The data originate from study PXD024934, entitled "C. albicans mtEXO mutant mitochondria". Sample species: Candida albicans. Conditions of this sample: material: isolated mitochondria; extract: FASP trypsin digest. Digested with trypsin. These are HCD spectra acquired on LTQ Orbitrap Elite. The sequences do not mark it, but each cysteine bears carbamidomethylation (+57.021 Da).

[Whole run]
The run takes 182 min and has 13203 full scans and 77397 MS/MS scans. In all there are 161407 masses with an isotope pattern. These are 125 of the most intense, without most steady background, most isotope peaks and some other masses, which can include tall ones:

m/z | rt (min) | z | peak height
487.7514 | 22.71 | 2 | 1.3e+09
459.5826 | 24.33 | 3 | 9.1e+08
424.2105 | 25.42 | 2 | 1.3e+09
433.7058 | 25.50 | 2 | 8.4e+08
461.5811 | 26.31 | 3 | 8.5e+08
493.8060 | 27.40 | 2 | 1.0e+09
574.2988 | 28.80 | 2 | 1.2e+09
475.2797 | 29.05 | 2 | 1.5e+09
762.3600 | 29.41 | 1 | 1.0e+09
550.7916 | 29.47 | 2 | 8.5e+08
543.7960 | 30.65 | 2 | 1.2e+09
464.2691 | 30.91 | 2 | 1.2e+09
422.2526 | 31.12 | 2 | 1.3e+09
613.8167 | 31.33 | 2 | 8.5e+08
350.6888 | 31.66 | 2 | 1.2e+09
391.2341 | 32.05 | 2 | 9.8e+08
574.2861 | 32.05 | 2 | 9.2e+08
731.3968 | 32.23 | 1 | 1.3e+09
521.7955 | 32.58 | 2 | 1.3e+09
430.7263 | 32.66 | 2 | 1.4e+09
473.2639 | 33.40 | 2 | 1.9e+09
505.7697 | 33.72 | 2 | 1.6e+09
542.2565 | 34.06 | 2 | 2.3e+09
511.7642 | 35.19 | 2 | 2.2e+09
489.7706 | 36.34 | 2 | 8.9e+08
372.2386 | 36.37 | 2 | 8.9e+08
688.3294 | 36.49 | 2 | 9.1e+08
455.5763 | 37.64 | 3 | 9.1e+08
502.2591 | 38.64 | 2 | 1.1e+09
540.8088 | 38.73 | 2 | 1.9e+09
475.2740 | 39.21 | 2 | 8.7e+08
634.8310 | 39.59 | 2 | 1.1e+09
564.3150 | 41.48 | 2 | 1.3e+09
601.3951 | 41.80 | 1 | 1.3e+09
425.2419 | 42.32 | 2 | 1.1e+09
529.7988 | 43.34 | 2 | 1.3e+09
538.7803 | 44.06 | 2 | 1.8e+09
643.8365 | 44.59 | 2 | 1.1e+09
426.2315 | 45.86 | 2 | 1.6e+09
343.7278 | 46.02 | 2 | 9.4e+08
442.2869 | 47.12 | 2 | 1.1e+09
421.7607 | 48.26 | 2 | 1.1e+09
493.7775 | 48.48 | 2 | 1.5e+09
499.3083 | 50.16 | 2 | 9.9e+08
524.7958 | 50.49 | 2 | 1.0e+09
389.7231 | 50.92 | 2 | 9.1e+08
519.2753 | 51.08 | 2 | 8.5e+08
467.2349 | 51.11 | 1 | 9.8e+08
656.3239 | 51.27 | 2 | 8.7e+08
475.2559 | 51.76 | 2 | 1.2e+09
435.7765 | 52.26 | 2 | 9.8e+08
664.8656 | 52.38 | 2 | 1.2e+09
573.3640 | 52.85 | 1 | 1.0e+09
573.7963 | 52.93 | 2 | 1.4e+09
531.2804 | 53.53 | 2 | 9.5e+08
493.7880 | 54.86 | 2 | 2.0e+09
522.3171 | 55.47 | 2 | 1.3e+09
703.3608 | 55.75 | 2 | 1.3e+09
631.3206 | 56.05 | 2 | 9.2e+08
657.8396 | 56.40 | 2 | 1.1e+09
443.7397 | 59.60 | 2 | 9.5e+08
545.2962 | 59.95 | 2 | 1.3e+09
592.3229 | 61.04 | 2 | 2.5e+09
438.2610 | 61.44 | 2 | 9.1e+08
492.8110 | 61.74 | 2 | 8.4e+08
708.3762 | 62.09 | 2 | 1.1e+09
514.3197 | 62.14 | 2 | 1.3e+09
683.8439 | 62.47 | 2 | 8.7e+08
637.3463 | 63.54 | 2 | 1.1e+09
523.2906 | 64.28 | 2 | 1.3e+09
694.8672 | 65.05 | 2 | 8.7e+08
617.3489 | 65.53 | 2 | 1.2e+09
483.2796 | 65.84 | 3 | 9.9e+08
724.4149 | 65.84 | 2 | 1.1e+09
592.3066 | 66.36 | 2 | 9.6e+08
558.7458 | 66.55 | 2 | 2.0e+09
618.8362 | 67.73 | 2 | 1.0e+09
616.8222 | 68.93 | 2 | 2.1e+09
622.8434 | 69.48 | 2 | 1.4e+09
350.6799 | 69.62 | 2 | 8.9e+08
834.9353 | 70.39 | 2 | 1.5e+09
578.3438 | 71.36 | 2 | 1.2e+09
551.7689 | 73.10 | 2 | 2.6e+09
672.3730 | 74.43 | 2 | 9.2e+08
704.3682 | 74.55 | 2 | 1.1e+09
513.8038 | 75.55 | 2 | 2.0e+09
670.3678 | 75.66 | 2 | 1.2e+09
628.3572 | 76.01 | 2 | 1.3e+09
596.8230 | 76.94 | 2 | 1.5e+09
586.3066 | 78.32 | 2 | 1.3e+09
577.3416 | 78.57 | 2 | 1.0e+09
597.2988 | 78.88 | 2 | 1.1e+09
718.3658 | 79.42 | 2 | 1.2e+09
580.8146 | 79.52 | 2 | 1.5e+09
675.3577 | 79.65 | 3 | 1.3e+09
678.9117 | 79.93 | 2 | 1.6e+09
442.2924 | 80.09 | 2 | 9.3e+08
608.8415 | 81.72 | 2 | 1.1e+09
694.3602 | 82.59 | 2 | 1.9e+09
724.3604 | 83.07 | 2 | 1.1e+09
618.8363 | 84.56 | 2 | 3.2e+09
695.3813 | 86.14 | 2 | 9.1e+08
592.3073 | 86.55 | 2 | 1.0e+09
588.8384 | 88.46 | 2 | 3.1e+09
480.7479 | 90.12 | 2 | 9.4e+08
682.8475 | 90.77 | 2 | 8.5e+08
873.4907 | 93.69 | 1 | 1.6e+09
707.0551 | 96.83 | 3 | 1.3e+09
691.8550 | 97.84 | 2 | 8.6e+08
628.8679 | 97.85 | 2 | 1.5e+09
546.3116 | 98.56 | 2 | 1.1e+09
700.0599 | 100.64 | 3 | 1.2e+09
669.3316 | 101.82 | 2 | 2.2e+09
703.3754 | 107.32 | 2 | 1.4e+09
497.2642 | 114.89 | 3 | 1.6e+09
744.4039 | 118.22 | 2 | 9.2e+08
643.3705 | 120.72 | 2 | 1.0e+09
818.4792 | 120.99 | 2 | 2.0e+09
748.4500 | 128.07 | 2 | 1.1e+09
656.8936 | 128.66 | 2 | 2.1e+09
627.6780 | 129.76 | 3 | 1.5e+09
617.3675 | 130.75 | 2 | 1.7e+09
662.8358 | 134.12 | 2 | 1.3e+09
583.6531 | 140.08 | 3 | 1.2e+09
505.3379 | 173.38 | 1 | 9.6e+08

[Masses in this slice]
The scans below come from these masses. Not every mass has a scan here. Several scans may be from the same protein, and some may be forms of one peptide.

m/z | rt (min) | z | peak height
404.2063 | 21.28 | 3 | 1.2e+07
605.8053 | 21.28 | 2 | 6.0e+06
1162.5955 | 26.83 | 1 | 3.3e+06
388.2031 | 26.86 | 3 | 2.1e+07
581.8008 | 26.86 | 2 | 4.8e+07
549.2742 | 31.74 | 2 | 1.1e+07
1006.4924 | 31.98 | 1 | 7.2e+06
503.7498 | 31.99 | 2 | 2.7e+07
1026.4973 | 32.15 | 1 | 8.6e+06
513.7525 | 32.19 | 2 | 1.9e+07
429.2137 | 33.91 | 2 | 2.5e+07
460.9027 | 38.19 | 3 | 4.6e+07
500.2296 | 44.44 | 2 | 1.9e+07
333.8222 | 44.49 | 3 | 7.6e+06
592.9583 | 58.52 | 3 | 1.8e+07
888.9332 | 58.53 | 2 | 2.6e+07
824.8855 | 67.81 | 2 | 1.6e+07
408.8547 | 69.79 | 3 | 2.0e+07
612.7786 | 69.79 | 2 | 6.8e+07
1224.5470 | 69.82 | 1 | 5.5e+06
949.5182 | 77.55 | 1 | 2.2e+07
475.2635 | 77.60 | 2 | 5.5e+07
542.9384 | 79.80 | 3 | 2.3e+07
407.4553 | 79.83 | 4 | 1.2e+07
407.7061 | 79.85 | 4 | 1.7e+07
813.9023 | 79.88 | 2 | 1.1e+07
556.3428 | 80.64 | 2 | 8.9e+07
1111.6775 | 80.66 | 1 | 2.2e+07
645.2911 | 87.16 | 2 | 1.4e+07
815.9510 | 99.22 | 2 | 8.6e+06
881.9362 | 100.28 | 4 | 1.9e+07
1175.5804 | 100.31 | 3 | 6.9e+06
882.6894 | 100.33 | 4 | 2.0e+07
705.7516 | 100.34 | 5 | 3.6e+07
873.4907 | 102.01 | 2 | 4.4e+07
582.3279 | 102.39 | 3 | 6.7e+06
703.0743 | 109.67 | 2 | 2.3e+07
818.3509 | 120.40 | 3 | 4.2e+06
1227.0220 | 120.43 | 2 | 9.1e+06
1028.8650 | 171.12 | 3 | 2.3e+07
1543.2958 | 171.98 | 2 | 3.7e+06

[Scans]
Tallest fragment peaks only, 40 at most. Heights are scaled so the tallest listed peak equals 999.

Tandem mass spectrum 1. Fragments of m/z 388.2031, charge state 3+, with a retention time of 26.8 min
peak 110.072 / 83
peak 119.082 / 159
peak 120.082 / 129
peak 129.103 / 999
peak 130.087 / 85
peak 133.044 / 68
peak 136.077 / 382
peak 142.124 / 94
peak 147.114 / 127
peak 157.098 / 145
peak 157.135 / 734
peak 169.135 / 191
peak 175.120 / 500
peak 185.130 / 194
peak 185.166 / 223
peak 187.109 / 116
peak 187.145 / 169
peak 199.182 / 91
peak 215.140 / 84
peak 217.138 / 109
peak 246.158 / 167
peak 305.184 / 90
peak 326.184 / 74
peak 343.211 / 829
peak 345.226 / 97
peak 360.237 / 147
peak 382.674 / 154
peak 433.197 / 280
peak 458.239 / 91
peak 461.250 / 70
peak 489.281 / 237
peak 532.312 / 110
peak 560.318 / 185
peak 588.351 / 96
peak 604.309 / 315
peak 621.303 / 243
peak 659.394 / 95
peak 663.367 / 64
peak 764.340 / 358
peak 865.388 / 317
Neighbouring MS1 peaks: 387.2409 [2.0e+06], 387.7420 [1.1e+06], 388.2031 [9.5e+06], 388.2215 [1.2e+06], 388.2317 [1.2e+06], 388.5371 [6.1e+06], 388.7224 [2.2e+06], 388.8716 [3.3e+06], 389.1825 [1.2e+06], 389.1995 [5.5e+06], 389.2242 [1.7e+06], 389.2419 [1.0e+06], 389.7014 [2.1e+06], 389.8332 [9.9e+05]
Best hit: ALITCDEGKR
Estimated confidence: secure, 99%
Matched peaks:
175.120	y1 +R
360.237	y3 +GK
489.281	y4 +E
604.309	y5 +D
764.340	y6 +C
382.674	y6 2+
865.388	y7 +T
433.197	y7 2+
185.130	b2 +AL
343.211	y3-NH3
157.135	a2
187.145	int(IT-CO)
215.140	int(IT)
133.044	C(cam) immonium

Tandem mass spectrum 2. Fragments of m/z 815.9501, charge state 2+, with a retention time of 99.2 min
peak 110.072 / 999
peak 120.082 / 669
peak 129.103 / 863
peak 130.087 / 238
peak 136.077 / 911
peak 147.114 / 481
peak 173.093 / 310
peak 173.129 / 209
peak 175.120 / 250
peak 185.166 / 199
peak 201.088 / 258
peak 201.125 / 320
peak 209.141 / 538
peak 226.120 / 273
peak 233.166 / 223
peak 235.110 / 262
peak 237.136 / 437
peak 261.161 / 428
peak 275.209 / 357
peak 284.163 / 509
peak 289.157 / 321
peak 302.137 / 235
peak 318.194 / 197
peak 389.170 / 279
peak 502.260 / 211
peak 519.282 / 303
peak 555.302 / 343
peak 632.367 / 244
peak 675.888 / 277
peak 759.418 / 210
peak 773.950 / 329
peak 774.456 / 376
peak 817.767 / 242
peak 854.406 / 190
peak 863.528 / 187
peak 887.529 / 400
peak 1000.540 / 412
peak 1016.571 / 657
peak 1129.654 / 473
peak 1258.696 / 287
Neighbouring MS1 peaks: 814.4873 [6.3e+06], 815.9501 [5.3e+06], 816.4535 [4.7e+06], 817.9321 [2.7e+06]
Best hit: LSTAEIEAALIEDKK
Estimated confidence: secure, 99%
Matched peaks:
147.114	y1 +K
275.209	y2 +K
519.282	y4 +ED
632.367	y5 +I
887.529	y8 +AAL
1016.571	y9 +E
1129.654	y10 +I
1258.696	y11 +E
759.418	y14 2+ +STA
201.125	b2 +LS
502.260	b5 +TAE
129.103	y1-H2O
130.087	y1-NH3
284.163	b3-H2O
173.129	a2
302.137	int(TAE)
389.170	int(STAE)

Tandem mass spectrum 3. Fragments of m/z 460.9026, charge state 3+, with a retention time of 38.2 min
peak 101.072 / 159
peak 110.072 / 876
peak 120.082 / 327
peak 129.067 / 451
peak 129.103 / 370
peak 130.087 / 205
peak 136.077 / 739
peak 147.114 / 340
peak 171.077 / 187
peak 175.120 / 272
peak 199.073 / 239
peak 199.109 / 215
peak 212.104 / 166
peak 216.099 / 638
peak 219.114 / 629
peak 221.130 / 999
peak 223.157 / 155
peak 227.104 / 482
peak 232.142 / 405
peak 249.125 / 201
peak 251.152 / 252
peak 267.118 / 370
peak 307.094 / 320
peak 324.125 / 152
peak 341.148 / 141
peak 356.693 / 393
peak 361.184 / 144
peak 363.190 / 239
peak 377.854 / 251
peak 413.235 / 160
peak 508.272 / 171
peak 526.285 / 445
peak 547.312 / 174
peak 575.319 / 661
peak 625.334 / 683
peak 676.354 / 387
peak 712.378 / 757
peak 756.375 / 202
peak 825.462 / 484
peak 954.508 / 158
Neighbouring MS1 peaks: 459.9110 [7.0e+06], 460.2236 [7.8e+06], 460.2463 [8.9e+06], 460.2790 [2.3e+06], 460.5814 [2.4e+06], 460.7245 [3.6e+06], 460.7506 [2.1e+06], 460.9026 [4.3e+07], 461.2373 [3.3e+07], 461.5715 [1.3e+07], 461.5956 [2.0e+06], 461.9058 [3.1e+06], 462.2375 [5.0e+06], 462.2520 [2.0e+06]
Best hit: TNNPEIHLTEGR
Estimated confidence: secure, 99%
Matched peaks:
175.120	y1 +R
232.142	y2 +G
361.184	y3 +E
575.319	y5 +LT
712.378	y6 +H
356.693	y6 2+
825.462	y7 +I
413.235	y7 2+
954.508	y8 +E
526.285	y9 2+ +P
216.099	b2 +TN
199.073	b2-NH3
341.148	int(NPE)
110.072	H immonium

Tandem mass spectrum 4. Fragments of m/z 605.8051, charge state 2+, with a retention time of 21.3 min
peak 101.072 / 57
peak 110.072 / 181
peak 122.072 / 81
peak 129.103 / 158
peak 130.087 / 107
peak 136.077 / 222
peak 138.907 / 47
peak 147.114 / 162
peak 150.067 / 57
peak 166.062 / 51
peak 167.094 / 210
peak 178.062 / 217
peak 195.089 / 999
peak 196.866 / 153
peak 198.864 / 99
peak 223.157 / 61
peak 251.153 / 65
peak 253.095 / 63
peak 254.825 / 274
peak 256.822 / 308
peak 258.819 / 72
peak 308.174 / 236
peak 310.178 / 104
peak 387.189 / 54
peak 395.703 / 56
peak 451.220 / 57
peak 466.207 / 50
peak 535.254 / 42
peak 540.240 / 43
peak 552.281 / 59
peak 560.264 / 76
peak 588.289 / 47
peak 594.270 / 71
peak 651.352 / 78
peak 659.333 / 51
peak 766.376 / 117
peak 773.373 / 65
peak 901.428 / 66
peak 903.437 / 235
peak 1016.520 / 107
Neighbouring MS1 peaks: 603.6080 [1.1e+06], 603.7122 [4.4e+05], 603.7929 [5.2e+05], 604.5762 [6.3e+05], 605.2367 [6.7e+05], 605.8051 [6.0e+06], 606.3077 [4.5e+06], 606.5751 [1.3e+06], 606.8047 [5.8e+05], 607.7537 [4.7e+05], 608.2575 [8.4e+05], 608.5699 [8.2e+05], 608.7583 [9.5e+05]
Best hit: GHIHDVNQYK
Estimated confidence: secure, 99%
Matched peaks:
147.114	y1 +K
310.178	y2 +Y
552.281	y4 +NQ
651.352	y5 +V
766.376	y6 +D
903.437	y7 +H
1016.520	y8 +I
195.089	b2 +GH
308.174	b3 +I
560.264	b5 +HD
659.333	b6 +V
773.373	b7 +N
387.189	b7 2+
901.428	b8 +Q
451.220	b8 2+
129.103	y1-H2O
130.087	y1-NH3
535.254	y4-NH3
167.094	a2
223.157	int(HI-CO)
251.153	int(HI)
253.095	int(HD)
466.207	int(HDVN)
101.072	Q immonium
110.072	H immonium
136.077	Y immonium

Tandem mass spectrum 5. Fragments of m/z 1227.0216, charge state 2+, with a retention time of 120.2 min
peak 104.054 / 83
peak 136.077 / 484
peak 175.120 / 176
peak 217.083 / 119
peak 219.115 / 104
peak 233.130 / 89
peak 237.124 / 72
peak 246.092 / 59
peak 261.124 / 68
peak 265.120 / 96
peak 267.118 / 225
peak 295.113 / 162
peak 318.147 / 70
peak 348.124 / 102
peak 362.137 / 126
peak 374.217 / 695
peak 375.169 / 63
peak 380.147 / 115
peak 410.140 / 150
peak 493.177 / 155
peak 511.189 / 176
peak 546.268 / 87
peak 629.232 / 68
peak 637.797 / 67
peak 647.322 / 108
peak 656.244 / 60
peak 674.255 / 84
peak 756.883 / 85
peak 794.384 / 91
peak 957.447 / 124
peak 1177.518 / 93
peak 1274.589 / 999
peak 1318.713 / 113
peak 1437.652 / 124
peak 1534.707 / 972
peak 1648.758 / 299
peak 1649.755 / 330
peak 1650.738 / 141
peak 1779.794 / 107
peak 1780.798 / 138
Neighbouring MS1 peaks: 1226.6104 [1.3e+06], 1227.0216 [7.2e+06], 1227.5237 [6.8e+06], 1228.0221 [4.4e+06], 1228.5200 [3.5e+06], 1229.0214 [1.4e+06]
Best hit: YMDTYMNPYPGYYFTGDGAAR
Estimated confidence: secure, 99%
Matched peaks:
175.120	y1 +R
374.217	y4 +GAA
546.268	y6 +GD
647.322	y7 +T
794.384	y8 +F
957.447	y9 +Y
1274.589	y12 +PGY
637.797	y12 2+
1437.652	y13 +Y
1534.707	y14 +P
1648.758	y15 +N
1779.794	y16 +M
295.113	b2 +YM
410.140	b3 +D
511.189	b4 +T
674.255	b5 +Y
493.177	b4-H2O
656.244	b5-H2O
267.118	a2
217.083	int(DT)
233.130	int(PY-CO)
237.124	int(TY-CO)
246.092	int(MN)
261.124	int(PY)
265.120	int(TY)
318.147	int(YPG)
348.124	int(MDT)
362.137	int(DTY-H2O)
375.169	int(NPY)
380.147	int(DTY)
104.054	M immonium
136.077	Y immonium
1649.755	y15 13C
1780.798	y16 13C

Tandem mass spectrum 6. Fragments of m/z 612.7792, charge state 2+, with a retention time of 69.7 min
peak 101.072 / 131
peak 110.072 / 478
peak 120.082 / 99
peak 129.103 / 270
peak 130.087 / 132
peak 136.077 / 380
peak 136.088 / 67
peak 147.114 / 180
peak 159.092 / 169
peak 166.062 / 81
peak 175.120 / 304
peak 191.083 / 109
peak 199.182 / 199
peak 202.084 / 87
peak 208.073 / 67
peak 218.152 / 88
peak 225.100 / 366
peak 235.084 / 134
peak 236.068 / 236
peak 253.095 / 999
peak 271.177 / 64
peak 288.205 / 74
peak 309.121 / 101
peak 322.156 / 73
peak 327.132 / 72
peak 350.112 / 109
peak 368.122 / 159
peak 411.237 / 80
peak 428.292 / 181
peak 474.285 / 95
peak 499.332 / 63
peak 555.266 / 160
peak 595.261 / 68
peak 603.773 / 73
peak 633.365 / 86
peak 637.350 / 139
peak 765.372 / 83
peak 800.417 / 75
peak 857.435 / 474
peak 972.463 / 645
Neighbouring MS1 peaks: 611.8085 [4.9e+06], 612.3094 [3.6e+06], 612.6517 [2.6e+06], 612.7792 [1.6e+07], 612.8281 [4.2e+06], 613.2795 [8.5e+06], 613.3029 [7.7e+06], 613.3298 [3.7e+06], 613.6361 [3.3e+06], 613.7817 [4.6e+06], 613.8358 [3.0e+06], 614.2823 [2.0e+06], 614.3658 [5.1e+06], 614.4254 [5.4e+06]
Best hit: DHDGYYWIR
Estimated confidence: secure, 99%
Matched peaks:
175.120	y1 +R
288.205	y2 +I
474.285	y3 +W
637.350	y4 +Y
800.417	y5 +Y
857.435	y6 +G
972.463	y7 +D
555.266	y8 2+ +H
253.095	b2 +DH
368.122	b3 +D
271.177	y2-NH3
235.084	b2-H2O
350.112	b3-H2O
225.100	a2
603.773	parent-H2O 2+
110.072	H immonium
136.077	Y immonium
159.092	W immonium

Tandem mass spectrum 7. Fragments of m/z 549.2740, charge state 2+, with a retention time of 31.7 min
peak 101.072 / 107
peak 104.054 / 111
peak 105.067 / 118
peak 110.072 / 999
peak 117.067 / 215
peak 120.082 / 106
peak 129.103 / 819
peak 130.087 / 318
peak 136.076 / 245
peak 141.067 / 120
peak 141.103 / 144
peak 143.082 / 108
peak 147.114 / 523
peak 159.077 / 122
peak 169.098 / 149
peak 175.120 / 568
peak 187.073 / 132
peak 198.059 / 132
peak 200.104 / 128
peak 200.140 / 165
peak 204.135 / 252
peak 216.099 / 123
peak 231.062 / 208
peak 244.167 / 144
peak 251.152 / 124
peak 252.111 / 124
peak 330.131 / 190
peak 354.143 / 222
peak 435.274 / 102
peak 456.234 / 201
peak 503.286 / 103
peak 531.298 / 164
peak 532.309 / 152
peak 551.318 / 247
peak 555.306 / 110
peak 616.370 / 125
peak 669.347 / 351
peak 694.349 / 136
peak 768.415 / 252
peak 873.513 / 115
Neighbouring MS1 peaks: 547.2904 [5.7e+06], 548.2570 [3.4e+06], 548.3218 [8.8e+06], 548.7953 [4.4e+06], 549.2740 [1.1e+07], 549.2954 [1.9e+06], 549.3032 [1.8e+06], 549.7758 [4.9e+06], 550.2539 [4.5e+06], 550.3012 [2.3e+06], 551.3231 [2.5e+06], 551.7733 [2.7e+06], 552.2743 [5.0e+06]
Best hit: DDVVNVSGHR
Estimated confidence: secure, 99%
Matched peaks:
175.120	y1 +R
456.234	y4 +SGH
555.306	y5 +V
669.347	y6 +N
768.415	y7 +V
231.062	b2 +DD
330.131	b3 +V
110.072	H immonium

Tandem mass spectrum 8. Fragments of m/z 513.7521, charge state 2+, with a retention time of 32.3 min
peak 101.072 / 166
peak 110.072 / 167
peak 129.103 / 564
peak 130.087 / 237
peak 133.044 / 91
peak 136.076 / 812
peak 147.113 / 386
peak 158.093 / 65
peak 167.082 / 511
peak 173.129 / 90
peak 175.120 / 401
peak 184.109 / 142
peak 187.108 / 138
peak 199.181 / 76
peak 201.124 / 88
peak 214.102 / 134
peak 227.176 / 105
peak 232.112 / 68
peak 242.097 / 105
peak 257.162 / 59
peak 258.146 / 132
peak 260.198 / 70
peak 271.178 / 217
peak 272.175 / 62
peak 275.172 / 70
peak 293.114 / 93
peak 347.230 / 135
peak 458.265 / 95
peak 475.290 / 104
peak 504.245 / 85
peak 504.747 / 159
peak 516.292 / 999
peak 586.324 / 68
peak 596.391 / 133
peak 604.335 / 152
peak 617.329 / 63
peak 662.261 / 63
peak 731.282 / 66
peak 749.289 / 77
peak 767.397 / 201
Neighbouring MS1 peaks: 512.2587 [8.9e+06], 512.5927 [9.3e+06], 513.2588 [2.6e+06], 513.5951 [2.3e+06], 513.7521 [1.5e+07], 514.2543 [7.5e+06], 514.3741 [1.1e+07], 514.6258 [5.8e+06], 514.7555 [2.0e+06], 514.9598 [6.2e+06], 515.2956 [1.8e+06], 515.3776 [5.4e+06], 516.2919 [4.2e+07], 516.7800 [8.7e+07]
Best hit: QMYEQSIK
Estimated confidence: secure, 99%
Matched peaks:
147.113	y1 +K
260.198	y2 +I
347.230	y3 +S
475.290	y4 +Q
604.335	y5 +E
767.397	y6 +Y
129.103	y1-H2O
130.087	y1-NH3
458.265	y4-NH3
586.324	y5-H2O
242.097	b2-H2O
662.261	b5-H2O
749.289	b6-H2O
101.072	a1
232.112	a2
504.747	parent-H2O 2+
136.076	Y immonium

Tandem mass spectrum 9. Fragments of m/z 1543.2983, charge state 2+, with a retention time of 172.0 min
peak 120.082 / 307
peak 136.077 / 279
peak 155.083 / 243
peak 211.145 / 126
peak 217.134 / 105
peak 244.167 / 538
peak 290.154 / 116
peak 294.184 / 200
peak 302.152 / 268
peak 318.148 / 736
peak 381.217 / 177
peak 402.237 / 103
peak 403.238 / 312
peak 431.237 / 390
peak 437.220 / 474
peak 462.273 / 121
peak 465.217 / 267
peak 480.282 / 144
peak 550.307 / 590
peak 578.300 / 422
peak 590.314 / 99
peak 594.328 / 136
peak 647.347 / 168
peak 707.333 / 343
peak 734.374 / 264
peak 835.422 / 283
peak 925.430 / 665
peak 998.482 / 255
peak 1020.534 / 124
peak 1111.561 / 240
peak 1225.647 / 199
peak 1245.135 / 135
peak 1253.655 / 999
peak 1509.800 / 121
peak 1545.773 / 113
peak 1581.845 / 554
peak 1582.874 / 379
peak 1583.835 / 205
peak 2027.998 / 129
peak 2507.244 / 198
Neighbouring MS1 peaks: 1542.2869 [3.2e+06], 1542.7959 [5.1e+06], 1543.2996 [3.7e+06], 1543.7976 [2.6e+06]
Best hit: FPGYLPPVSVNSEDPLFLLYTSGSTGTPK selected as M+2
Estimated confidence: favoured, 80%
Next best: FPGYLPPVSVN(+0.98)SEDPLFLLYTSGSTGTPK selected as M+1 [outside chance, 5%]
Matched peaks, assuming the first:
244.167	y2 +PK
402.237	y4 +GT
590.314	y6 +ST
647.347	y7 +G
734.374	y8 +S
835.422	y9 +T
998.482	y10 +Y
1111.561	y11 +L
1581.845	y15
1253.655	y24 2+
302.152	b3 +FPG
465.217	b4 +Y
578.300	b5 +L
1245.135	y24-NH3 2+
217.134	a2
437.220	a4
550.307	a5
155.083	int(PG)
211.145	int(LP)
294.184	int(PPV)
318.148	int(PGY)
381.217	int(PPVS)
480.282	int(PPVSV)
594.328	int(PPVSVN)
120.082	F immonium
136.077	Y immonium

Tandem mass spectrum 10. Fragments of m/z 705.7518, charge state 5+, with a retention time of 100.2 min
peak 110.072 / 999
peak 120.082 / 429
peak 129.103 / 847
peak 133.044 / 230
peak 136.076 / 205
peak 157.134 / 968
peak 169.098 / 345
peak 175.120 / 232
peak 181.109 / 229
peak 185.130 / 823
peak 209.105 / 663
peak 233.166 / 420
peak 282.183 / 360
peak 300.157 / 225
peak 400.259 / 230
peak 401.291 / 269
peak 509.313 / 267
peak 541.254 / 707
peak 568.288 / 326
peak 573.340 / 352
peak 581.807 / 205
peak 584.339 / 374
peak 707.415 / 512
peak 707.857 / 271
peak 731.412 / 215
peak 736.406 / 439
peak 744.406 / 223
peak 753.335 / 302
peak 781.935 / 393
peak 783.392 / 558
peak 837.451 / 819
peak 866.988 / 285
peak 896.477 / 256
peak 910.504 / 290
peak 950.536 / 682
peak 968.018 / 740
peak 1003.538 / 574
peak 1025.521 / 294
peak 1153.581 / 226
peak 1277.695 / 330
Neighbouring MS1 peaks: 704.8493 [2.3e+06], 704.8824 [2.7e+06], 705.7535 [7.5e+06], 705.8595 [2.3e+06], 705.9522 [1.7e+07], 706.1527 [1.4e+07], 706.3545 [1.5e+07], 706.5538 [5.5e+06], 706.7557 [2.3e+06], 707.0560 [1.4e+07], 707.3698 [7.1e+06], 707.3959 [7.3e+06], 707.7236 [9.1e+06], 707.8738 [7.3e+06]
Best hit: HAFANPDKPALICEADDEKDSHILTYGDLLR
Estimated confidence: probable, 90%
Matched peaks:
175.120	y1 +R
401.291	y3 +LL
573.340	y5 +GD
736.406	y6 +Y
837.451	y7 +T
950.536	y8 +L
209.105	b2 +HA
541.254	b5 +FAN
753.335	b7 +PD
581.807	b11 2+
181.109	a2
282.183	int(PAL)
110.072	H immonium
120.082	F immonium
133.044	C(cam) immonium
136.076	Y immonium

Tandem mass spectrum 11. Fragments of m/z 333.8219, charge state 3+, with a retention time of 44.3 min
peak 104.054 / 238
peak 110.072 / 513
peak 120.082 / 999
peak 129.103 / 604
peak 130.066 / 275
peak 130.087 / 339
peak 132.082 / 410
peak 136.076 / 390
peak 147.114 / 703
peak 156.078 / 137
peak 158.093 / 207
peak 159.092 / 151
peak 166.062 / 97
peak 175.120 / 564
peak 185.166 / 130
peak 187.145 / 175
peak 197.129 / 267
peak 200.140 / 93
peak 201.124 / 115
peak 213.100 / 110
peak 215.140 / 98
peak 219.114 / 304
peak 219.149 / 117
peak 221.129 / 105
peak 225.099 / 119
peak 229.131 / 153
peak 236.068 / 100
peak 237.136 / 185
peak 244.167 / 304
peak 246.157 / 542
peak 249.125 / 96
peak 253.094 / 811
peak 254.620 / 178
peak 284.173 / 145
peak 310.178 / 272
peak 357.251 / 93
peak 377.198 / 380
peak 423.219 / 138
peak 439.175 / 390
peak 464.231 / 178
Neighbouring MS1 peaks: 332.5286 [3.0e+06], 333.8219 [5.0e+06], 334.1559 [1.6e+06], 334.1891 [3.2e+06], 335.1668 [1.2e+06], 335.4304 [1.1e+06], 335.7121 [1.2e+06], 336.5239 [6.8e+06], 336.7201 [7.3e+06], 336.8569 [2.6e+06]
Best hit: DHWPSMAR
Estimated confidence: secure, 99%
Matched peaks:
175.120	y1 +R
246.157	y2 +A
377.198	y3 +M
464.231	y4 +S
253.094	b2 +DH
439.175	b3 +W
158.093	y1-NH3
229.131	y2-NH3
225.099	a2
104.054	M immonium
110.072	H immonium
159.092	W immonium

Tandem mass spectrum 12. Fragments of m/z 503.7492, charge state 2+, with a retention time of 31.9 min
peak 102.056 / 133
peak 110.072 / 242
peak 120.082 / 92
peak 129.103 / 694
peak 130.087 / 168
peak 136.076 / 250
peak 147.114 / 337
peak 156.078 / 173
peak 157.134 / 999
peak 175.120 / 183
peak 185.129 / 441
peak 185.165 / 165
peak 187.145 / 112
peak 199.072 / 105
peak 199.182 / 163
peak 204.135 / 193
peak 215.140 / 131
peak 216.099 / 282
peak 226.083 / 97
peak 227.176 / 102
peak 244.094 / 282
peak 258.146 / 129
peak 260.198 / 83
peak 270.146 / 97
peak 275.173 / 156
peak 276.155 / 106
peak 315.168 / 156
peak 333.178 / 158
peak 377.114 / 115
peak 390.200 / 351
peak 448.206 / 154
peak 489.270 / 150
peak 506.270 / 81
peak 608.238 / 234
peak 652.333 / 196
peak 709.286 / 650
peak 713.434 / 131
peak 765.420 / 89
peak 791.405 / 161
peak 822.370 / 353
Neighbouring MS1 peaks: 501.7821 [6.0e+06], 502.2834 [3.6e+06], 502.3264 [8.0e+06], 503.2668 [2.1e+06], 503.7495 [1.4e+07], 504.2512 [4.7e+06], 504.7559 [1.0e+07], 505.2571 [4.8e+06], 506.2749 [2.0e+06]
Relative to scan 1, the neutral mass is about 156.10 Da lighter. The peaks in common include scan 1's b2. Shifted by that mass: scan 1's y3 to 204.135 (y2 here), y4 to 333.178 (y3 here), y5 to 448.206 (y4 here), y6 to 608.238 (y5 here), y7 to 709.286 (y6 here).
Best hit: ALITCDEGK
Estimated confidence: secure, 99%
Matched peaks:
147.114	y1 +K
204.135	y2 +G
333.178	y3 +E
448.206	y4 +D
608.238	y5 +C
709.286	y6 +T
822.370	y7 +I
185.129	b2 +AL
129.103	y1-H2O
130.087	y1-NH3
315.168	y3-H2O
157.134	a2
187.145	int(IT-CO)
199.182	int(LI-CO)
215.140	int(IT)
227.176	int(LI)
377.114	int(TCD)
102.056	E immonium

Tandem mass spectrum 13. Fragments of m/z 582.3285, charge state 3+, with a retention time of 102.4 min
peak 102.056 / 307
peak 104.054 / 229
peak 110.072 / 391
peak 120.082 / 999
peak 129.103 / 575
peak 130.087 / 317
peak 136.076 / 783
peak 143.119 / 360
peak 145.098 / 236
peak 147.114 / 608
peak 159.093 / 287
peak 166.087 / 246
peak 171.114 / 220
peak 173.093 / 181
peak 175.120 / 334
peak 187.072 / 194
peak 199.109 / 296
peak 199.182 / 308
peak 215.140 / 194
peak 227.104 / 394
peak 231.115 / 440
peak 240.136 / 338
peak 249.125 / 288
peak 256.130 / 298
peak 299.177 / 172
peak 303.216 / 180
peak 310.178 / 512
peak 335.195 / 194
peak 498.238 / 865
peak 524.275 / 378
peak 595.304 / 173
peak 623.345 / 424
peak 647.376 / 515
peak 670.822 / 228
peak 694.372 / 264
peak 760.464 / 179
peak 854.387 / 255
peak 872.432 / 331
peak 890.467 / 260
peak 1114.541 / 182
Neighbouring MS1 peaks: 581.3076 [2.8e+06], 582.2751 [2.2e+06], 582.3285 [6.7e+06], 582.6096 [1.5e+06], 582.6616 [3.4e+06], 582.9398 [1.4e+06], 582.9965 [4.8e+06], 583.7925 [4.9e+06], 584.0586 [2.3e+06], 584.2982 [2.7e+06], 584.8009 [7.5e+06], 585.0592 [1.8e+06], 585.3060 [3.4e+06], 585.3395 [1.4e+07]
Best hit: GVVHSTAGYLLGAALSTK
Estimated confidence: probable, 90%
Matched peaks:
147.114	y1 +K
335.195	y3 +ST
647.376	y7
760.464	y8 +L
872.432	b9
130.087	y1-NH3
129.103	a2
110.072	H immonium
136.076	Y immonium

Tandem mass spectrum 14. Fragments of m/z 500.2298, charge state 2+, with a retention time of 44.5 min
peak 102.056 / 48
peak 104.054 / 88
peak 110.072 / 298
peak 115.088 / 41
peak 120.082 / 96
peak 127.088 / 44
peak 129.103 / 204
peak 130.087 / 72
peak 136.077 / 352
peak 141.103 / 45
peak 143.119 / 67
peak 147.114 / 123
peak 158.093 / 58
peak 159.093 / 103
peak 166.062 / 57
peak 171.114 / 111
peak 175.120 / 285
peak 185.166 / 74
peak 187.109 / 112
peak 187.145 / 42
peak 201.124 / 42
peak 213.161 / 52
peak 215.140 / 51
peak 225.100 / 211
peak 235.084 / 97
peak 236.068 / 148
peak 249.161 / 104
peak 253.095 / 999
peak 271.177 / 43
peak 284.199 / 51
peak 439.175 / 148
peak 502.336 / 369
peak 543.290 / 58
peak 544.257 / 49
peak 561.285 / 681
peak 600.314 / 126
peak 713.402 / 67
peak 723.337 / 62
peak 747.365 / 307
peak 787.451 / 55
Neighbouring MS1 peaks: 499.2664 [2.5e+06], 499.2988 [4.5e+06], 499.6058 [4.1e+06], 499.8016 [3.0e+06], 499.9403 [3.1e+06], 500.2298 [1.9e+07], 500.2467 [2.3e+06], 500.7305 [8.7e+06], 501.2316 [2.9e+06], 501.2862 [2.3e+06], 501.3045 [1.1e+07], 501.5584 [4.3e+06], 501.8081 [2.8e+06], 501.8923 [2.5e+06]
Same neutral mass as scan 11, at another charge and at about the same time. Shared peaks include that scan's b2, b3 and y1.
Best hit: DHWPSMAR
Estimated confidence: probable, 90%
Matched peaks:
175.120	y1 +R
561.285	y5
747.365	y6 +W
253.095	b2 +DH
439.175	b3 +W
158.093	y1-NH3
544.257	y5-NH3
235.084	b2-H2O
225.100	a2
104.054	M immonium
110.072	H immonium
159.093	W immonium

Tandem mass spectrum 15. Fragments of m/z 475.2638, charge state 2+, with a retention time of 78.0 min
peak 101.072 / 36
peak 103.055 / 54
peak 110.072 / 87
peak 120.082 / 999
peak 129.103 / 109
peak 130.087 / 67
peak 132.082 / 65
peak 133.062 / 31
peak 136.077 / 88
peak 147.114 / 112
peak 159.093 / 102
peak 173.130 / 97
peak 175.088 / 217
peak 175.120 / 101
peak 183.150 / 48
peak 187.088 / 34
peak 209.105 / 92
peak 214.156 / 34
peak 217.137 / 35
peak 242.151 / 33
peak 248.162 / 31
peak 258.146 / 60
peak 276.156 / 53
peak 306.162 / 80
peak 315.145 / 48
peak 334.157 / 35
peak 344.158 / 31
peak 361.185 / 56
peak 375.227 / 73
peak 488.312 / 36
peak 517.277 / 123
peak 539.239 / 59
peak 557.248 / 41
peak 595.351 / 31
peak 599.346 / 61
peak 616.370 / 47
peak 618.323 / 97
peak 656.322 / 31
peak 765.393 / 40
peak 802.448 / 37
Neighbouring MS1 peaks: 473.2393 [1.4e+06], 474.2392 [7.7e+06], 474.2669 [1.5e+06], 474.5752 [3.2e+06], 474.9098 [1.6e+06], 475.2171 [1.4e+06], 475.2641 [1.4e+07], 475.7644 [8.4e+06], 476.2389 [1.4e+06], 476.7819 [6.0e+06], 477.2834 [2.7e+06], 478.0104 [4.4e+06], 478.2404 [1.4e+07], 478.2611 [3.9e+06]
Best hit: FWQIVEK
Estimated confidence: secure, 99%
Matched peaks:
147.114	y1 +K
276.156	y2 +E
375.227	y3 +V
488.312	y4 +I
616.370	y5 +Q
802.448	y6 +W
334.157	b2 +FW
129.103	y1-H2O
130.087	y1-NH3
258.146	y2-H2O
599.346	y5-NH3
306.162	a2
214.156	int(QI-CO)
242.151	int(QI)
315.145	int(WQ)
101.072	Q immonium
120.082	F immonium
159.093	W immonium

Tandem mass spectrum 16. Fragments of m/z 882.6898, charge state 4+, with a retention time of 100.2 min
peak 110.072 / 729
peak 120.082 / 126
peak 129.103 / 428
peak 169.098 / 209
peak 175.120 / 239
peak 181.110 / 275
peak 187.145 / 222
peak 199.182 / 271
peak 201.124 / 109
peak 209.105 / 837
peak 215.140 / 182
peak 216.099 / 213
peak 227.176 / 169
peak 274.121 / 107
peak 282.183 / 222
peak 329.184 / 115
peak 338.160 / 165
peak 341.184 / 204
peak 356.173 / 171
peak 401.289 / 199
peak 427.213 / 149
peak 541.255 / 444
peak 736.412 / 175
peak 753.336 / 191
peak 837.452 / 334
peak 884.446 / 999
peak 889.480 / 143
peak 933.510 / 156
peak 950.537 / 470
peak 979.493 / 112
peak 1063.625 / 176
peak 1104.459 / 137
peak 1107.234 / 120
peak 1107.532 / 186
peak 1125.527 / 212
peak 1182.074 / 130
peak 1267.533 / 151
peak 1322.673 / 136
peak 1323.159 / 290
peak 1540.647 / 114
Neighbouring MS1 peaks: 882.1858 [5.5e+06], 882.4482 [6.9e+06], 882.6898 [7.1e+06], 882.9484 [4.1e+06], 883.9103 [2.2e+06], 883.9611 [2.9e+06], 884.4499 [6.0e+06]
Best hit: HAFANPDKPALICEADDEKDSHILTYGDLLR selected as M+3
Estimated confidence: probable, 90%
Matched peaks:
175.120	y1 +R
401.289	y3 +LL
837.452	y7
950.537	y8 +L
1063.625	y9 +I
1125.527	y19 2+
1182.074	y20 2+ +I
209.105	b2 +HA
356.173	b3 +F
427.213	b4 +A
541.255	b5 +N
753.336	b7 +PD
933.510	y8-NH3
338.160	b3-H2O
181.110	a2
169.098	int(PA)
187.145	int(LT-CO)
199.182	int(LI-CO)
215.140	int(LT)
227.176	int(LI)
274.121	int(IC)
282.183	int(PAL)
341.184	int(PDK)
110.072	H immonium
120.082	F immonium

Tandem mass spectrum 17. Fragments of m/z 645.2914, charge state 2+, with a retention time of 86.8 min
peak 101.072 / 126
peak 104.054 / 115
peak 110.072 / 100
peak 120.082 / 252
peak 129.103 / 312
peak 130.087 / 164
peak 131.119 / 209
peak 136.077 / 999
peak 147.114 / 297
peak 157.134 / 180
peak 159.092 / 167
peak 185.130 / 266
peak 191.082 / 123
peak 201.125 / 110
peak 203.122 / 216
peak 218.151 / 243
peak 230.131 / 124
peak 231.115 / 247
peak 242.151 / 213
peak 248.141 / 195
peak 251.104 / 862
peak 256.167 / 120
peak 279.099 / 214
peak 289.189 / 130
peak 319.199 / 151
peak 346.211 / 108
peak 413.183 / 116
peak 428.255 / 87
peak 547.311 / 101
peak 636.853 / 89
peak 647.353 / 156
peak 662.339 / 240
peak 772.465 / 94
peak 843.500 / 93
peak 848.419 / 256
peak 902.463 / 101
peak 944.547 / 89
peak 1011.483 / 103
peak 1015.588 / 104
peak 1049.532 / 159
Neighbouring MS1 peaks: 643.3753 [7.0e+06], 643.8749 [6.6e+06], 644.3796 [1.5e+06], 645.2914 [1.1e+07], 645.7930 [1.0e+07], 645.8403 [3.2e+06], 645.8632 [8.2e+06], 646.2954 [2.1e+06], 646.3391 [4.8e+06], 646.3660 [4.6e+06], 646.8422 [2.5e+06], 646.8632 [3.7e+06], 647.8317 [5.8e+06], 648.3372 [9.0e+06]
Best hit: DYYWDVETAK
Estimated confidence: secure, 99%
Matched peaks:
147.114	y1 +K
218.151	y2 +A
319.199	y3 +T
547.311	y5 +VE
662.339	y6 +D
848.419	y7 +W
1011.483	y8 +Y
279.099	b2 +DY
129.103	y1-H2O
130.087	y1-NH3
201.125	y2-NH3
251.104	a2
136.077	Y immonium
159.092	W immonium
Apparently also in the isolation window: QFATAEQLLAAK, 2+, precursor 645.86. Ions: y3 289.189, y7 772.465, y8 843.500, y9 944.547, y10 1015.588

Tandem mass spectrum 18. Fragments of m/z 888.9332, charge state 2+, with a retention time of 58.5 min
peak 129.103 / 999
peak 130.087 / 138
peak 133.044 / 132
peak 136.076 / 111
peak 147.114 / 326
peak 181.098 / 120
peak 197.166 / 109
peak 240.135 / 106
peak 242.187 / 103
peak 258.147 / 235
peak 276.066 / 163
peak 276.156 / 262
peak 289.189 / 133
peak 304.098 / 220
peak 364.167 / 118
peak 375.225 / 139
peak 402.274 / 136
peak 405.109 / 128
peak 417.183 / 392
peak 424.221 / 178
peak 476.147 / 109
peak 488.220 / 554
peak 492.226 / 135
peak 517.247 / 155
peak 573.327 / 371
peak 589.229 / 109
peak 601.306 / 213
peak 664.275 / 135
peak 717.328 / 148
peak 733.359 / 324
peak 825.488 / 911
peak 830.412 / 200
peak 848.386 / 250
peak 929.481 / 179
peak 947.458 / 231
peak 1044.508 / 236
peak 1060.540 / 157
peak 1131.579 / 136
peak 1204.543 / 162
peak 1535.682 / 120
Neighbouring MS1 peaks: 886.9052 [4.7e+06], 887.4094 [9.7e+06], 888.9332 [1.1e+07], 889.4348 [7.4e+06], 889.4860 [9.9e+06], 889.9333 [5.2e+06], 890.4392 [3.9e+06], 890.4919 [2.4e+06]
Best hit: KLCDEALVDCPTVEK
Estimated confidence: secure, 99%
Matched peaks:
147.114	y1 +K
276.156	y2 +E
375.225	y3 +V
573.327	y5 +PT
733.359	y6 +C
848.386	y7 +D
947.458	y8 +V
1060.540	y9 +L
1131.579	y10 +A
1535.682	y13 +CDE
242.187	b2 +KL
517.247	b4 +CD
717.328	b6 +EA
830.412	b7 +L
929.481	b8 +V
1044.508	b9 +D
1204.543	b10 +C
129.103	y1-H2O
130.087	y1-NH3
258.147	y2-H2O
276.066	int(CD)
405.109	int(CDE)
476.147	int(CDEA)
488.220	int(LVDC)
133.044	C(cam) immonium

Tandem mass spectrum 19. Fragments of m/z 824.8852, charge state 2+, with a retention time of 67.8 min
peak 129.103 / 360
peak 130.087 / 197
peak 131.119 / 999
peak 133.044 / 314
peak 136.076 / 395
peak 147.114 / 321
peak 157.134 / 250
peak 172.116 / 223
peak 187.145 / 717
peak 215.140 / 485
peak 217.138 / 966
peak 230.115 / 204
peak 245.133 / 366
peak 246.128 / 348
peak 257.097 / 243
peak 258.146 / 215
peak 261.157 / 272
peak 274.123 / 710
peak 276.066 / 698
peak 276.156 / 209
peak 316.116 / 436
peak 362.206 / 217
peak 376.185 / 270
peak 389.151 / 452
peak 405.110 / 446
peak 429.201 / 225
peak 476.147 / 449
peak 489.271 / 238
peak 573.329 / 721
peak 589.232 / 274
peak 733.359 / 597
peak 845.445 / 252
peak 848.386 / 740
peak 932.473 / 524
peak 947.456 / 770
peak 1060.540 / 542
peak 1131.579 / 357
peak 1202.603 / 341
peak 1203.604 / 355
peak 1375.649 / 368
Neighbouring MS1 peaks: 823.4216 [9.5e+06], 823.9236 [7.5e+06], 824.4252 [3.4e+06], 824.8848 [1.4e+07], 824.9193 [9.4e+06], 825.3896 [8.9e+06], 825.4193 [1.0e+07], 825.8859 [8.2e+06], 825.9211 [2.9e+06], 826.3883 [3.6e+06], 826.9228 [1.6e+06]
Against scan 18, the neutral mass is about 128.10 Da lighter. Recurring here: that scan's y1, y2, y5, y6, y7, y8, y9 and y10. Moved by the same mass: that scan's b4 to 389.151 (b3 here), b6 to 589.232 (b5 here).
Best hit: LCDEALVDCPTVEK
Estimated confidence: secure, 99%
Matched peaks:
147.114	y1 +K
276.156	y2 +E
573.329	y5 +PTV
733.359	y6 +C
848.386	y7 +D
947.456	y8 +V
1060.540	y9 +L
1131.579	y10 +A
1375.649	y12 +DE
274.123	b2 +LC
389.151	b3 +D
589.232	b5 +EA
129.103	y1-H2O
130.087	y1-NH3
258.146	y2-H2O
246.128	a2
316.116	int(DEA)
405.110	int(CDE)
429.201	int(DEAL)
476.147	int(CDEA)
133.044	C(cam) immonium
Apparently also in the isolation window: MITTGNVSGGEIIDNK, 2+, precursor 824.92. Ions: b2 245.133, y2 261.157, y3 376.185, y4 489.271, y8 845.445, y9 932.473, y12 1202.603

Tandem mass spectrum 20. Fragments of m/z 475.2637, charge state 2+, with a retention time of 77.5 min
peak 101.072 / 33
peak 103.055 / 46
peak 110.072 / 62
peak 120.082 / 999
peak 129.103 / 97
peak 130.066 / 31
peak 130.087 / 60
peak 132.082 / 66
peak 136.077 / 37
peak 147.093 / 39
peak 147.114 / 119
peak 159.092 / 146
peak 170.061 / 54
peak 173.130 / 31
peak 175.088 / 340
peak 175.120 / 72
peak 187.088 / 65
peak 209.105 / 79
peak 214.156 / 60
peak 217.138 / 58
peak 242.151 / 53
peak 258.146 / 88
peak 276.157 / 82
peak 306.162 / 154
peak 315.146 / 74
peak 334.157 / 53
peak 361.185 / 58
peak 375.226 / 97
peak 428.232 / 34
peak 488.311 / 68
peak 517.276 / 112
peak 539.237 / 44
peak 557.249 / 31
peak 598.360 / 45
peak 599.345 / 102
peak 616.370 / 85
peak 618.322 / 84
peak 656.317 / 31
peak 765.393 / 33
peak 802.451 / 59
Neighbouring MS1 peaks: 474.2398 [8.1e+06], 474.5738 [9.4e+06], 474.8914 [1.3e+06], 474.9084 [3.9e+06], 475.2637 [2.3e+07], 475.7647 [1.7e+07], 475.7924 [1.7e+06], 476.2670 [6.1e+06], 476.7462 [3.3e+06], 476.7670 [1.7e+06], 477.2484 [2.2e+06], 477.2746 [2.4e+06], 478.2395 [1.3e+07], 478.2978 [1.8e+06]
The same precursor as scan 15. The peaks in common include scan 15's b2, y1, y2, y3, y4, y5 and y6.
Best hit: FWQIVEK
Estimated confidence: secure, 99%
Matched peaks:
147.114	y1 +K
276.157	y2 +E
375.226	y3 +V
488.311	y4 +I
616.370	y5 +Q
802.451	y6 +W
334.157	b2 +FW
129.103	y1-H2O
130.087	y1-NH3
258.146	y2-H2O
598.360	y5-H2O
599.345	y5-NH3
306.162	a2
214.156	int(QI-CO)
242.151	int(QI)
315.146	int(WQ)
428.232	int(WQI)
101.072	Q immonium
120.082	F immonium
159.092	W immonium

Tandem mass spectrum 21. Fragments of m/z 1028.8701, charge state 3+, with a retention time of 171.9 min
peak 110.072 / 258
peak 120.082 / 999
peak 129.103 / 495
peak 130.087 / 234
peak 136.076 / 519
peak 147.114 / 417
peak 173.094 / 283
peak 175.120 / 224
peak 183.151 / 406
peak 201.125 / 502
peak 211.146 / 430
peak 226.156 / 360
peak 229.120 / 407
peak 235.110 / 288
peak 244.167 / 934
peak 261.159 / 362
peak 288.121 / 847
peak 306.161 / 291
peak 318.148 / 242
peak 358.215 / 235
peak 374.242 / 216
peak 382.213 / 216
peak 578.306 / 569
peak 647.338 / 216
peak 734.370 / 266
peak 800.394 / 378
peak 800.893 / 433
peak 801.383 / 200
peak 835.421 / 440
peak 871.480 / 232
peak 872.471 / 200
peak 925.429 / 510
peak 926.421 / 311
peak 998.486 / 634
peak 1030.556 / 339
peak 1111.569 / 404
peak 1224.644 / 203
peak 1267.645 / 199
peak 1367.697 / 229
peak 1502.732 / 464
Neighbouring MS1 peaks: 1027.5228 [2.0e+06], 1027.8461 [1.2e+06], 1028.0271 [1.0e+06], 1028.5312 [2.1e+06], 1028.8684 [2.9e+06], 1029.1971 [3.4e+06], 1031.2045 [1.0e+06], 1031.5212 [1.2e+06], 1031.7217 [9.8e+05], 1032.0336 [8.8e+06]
Best hit: FPGYLPPVSVNSEDPLFLLYTSGSTGTPK selected as M+1
Estimated confidence: probable, 90%
Matched peaks:
147.114	y1 +K
244.167	y2 +P
647.338	y7
734.370	y8 +S
835.421	y9 +T
998.486	y10 +Y
1111.569	y11 +L
1224.644	y12 +L
578.306	b5
871.480	b8 +PPV
1502.732	b14
129.103	y1-H2O
130.087	y1-NH3
226.156	y2-H2O
183.151	int(LP-CO)
211.146	int(LP)
318.148	int(PGY)
358.215	int(PLF)
120.082	F immonium
136.076	Y immonium

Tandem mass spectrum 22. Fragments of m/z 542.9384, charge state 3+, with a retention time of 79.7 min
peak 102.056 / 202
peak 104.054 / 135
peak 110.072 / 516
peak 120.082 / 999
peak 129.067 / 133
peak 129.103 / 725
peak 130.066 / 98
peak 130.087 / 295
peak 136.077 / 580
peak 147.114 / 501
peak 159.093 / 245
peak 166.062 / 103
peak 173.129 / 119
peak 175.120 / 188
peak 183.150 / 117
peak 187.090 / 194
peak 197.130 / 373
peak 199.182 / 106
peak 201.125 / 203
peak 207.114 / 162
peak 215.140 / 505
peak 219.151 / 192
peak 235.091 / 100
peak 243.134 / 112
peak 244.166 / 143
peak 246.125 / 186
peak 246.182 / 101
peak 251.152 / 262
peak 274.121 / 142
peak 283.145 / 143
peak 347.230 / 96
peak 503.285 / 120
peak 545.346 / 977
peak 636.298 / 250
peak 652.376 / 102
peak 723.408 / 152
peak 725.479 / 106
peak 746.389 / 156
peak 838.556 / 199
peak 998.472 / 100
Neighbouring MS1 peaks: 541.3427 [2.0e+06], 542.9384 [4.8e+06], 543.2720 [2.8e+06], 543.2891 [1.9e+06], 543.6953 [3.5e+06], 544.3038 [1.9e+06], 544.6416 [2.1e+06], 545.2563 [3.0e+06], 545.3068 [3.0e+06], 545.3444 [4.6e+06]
Best hit: ELLSWDHDFHTVK
Estimated confidence: secure, 99%
Matched peaks:
147.114	y1 +K
246.182	y2 +V
347.230	y3 +T
746.389	y6 +DFH
998.472	y8 +DH
636.298	y10 2+ +SW
243.134	b2 +EL
129.103	y1-H2O
130.087	y1-NH3
102.056	a1
215.140	a2
173.129	int(LS-CO)
201.125	int(LS)
246.125	int(SW-CO)
274.121	int(SW)
110.072	H immonium
120.082	F immonium
159.093	W immonium

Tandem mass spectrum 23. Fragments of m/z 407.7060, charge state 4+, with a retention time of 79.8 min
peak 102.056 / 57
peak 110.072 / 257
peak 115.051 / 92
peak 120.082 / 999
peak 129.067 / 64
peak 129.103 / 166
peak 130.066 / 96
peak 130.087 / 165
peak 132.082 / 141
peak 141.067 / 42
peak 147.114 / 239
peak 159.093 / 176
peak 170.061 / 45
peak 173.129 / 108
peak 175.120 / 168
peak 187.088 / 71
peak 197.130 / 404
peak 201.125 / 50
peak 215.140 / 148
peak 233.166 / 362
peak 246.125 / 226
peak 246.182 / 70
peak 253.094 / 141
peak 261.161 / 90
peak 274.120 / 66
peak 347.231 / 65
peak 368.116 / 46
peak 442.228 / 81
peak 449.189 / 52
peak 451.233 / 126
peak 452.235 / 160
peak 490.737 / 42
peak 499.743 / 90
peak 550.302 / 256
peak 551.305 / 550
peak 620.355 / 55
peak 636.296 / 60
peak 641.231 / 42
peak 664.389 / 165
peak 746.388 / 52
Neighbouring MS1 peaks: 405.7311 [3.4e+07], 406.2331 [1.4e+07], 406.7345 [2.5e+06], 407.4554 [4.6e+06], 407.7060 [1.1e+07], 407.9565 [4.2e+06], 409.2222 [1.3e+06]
Best hit: ELLSWDHDFHTVK selected as M+1
Estimated confidence: secure, 99%
Matched peaks:
147.114	y1 +K
246.182	y2 +V
347.231	y3 +T
746.388	y6 +DFH
442.228	y7 2+ +H
499.743	y8 2+ +D
636.296	y10 2+ +SW
129.103	y1-H2O
130.087	y1-NH3
490.737	y8-H2O 2+
102.056	a1
215.140	a2
110.072	H immonium
120.082	F immonium
159.093	W immonium

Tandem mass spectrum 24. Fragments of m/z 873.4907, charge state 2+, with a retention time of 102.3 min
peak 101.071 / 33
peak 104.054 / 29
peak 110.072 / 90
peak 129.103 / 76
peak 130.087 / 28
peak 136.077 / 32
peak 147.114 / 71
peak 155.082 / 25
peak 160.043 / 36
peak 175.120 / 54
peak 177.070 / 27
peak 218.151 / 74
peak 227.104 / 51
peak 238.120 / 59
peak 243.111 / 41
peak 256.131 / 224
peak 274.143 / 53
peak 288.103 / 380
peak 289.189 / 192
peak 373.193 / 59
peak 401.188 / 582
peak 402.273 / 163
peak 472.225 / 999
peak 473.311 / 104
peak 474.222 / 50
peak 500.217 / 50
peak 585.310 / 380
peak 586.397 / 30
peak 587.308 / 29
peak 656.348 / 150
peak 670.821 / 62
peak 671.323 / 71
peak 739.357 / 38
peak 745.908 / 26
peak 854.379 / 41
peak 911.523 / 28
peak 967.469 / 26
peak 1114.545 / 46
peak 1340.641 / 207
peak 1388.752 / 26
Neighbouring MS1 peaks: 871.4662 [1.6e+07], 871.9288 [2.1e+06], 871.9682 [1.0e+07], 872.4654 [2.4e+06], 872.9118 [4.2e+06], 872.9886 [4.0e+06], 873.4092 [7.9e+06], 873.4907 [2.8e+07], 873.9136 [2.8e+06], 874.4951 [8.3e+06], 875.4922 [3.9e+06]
Best hit: none found

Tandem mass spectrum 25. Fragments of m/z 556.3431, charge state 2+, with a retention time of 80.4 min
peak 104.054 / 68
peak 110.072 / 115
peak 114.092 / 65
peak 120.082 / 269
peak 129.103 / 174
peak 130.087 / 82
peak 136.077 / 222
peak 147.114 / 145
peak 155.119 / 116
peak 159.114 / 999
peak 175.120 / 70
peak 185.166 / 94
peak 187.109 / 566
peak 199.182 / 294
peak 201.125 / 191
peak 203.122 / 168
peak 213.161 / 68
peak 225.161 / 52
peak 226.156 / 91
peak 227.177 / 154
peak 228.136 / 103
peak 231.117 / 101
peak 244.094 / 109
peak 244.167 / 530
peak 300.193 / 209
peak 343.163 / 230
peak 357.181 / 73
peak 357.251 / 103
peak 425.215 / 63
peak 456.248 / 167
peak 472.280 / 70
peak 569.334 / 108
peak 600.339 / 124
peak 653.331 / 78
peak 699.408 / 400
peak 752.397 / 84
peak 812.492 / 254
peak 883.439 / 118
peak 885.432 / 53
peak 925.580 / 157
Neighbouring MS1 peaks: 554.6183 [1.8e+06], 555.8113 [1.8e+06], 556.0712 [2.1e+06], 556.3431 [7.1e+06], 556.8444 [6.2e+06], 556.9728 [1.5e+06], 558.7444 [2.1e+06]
Best hit: SVIIVQDLPK
Estimated confidence: secure, 99%
Matched peaks:
147.114	y1 +K
244.167	y2 +P
357.251	y3 +L
472.280	y4 +D
600.339	y5 +Q
699.408	y6 +V
812.492	y7 +I
925.580	y8 +I
187.109	b2 +SV
300.193	b3 +I
129.103	y1-H2O
130.087	y1-NH3
226.156	y2-H2O
159.114	a2
185.166	int(VI-CO)
199.182	int(II-CO)
213.161	int(VI)
227.177	int(II)
228.136	int(VQ)
244.094	int(QD)
343.163	int(VQD)
357.181	int(QDL)
456.248	int(IVQD)
Apparently also in the isolation window: VMMVLDSYR, 2+, precursor 557.28. Ions: y1 175.120, b2 231.117, y3 425.215, y5 653.331, y6 752.397, y7 883.439

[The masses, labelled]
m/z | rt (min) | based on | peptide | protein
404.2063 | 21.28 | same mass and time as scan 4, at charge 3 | GHIHDVNQYK | ACS2
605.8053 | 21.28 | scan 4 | GHIHDVNQYK | ACS2
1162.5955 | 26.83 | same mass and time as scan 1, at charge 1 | ALITCDEGKR | ACS2
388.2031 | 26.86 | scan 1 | ALITCDEGKR | ACS2
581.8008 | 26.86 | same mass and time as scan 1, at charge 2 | ALITCDEGKR | ACS2
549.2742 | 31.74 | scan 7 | DDVVNVSGHR | ACS2 (or a close relative)
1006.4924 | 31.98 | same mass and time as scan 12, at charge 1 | ALITCDEGK | ACS2
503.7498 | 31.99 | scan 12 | ALITCDEGK | ACS2
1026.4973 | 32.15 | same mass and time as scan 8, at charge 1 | QMYEQSIK | ACS2
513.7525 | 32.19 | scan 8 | QMYEQSIK | ACS2
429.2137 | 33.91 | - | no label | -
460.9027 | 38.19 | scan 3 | TNNPEIHLTEGR | ACS2
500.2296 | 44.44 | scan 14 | DHWPSMAR | ACS2
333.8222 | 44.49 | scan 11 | DHWPSMAR | ACS2
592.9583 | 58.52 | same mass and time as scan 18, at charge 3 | KLCDEALVDCPTVEK | ACS2
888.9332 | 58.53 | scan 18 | KLCDEALVDCPTVEK | ACS2
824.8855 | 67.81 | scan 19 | LCDEALVDCPTVEK | ACS2
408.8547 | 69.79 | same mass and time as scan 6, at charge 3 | DHDGYYWIR | ACS2
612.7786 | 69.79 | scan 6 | DHDGYYWIR | ACS2
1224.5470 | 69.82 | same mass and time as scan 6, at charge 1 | DHDGYYWIR | ACS2
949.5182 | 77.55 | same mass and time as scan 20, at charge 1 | FWQIVEK | ACS2
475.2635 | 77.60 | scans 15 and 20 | FWQIVEK | ACS2
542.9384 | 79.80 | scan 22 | ELLSWDHDFHTVK | ACS2
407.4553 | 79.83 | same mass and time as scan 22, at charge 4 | ELLSWDHDFHTVK | ACS2
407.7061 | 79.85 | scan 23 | ELLSWDHDFHTVK selected as M+1 | ACS2
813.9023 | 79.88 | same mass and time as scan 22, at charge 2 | ELLSWDHDFHTVK | ACS2
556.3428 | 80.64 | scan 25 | SVIIVQDLPK | ACS2
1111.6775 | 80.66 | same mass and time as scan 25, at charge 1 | SVIIVQDLPK | ACS2
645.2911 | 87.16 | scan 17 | DYYWDVETAK | ACS2
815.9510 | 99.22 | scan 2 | LSTAEIEAALIEDKK | ACS2
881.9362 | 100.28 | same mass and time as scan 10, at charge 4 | HAFANPDKPALICEADDEKDSHILTYGDLLR | ACS2
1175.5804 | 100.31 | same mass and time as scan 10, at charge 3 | HAFANPDKPALICEADDEKDSHILTYGDLLR | ACS2
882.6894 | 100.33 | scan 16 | HAFANPDKPALICEADDEKDSHILTYGDLLR selected as M+3 | ACS2
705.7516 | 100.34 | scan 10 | HAFANPDKPALICEADDEKDSHILTYGDLLR | ACS2
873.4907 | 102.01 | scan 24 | no label | -
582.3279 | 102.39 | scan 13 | GVVHSTAGYLLGAALSTK | ACS2
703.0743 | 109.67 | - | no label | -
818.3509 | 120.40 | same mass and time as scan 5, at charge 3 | YMDTYMNPYPGYYFTGDGAAR | ACS2
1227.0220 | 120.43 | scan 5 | YMDTYMNPYPGYYFTGDGAAR | ACS2
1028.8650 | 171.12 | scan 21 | FPGYLPPVSVNSEDPLFLLYTSGSTGTPK selected as M+1 | ACS2
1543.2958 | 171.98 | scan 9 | FPGYLPPVSVNSEDPLFLLYTSGSTGTPK selected as M+2 (uncertain) | ACS2

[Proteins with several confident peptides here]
- Scans 1, 2, 3, 4, 5, 6, 7, 8, 9, 10, 11, 12, 13, 14, 15, 16, 17, 18, 19, 20, 21, 22, 23 and 25: 19 peptides of Acetyl-coenzyme A synthetase 2 (ACS2, Q8NJN3). These scans cover residues 33-50, 62-74, 101-131, 198-207, 216-230, 237-305, 357-363, 485-492, 501-530, 534-558 and 614-623 of its 671 residues. 1 of the peptides could also come from a close relative.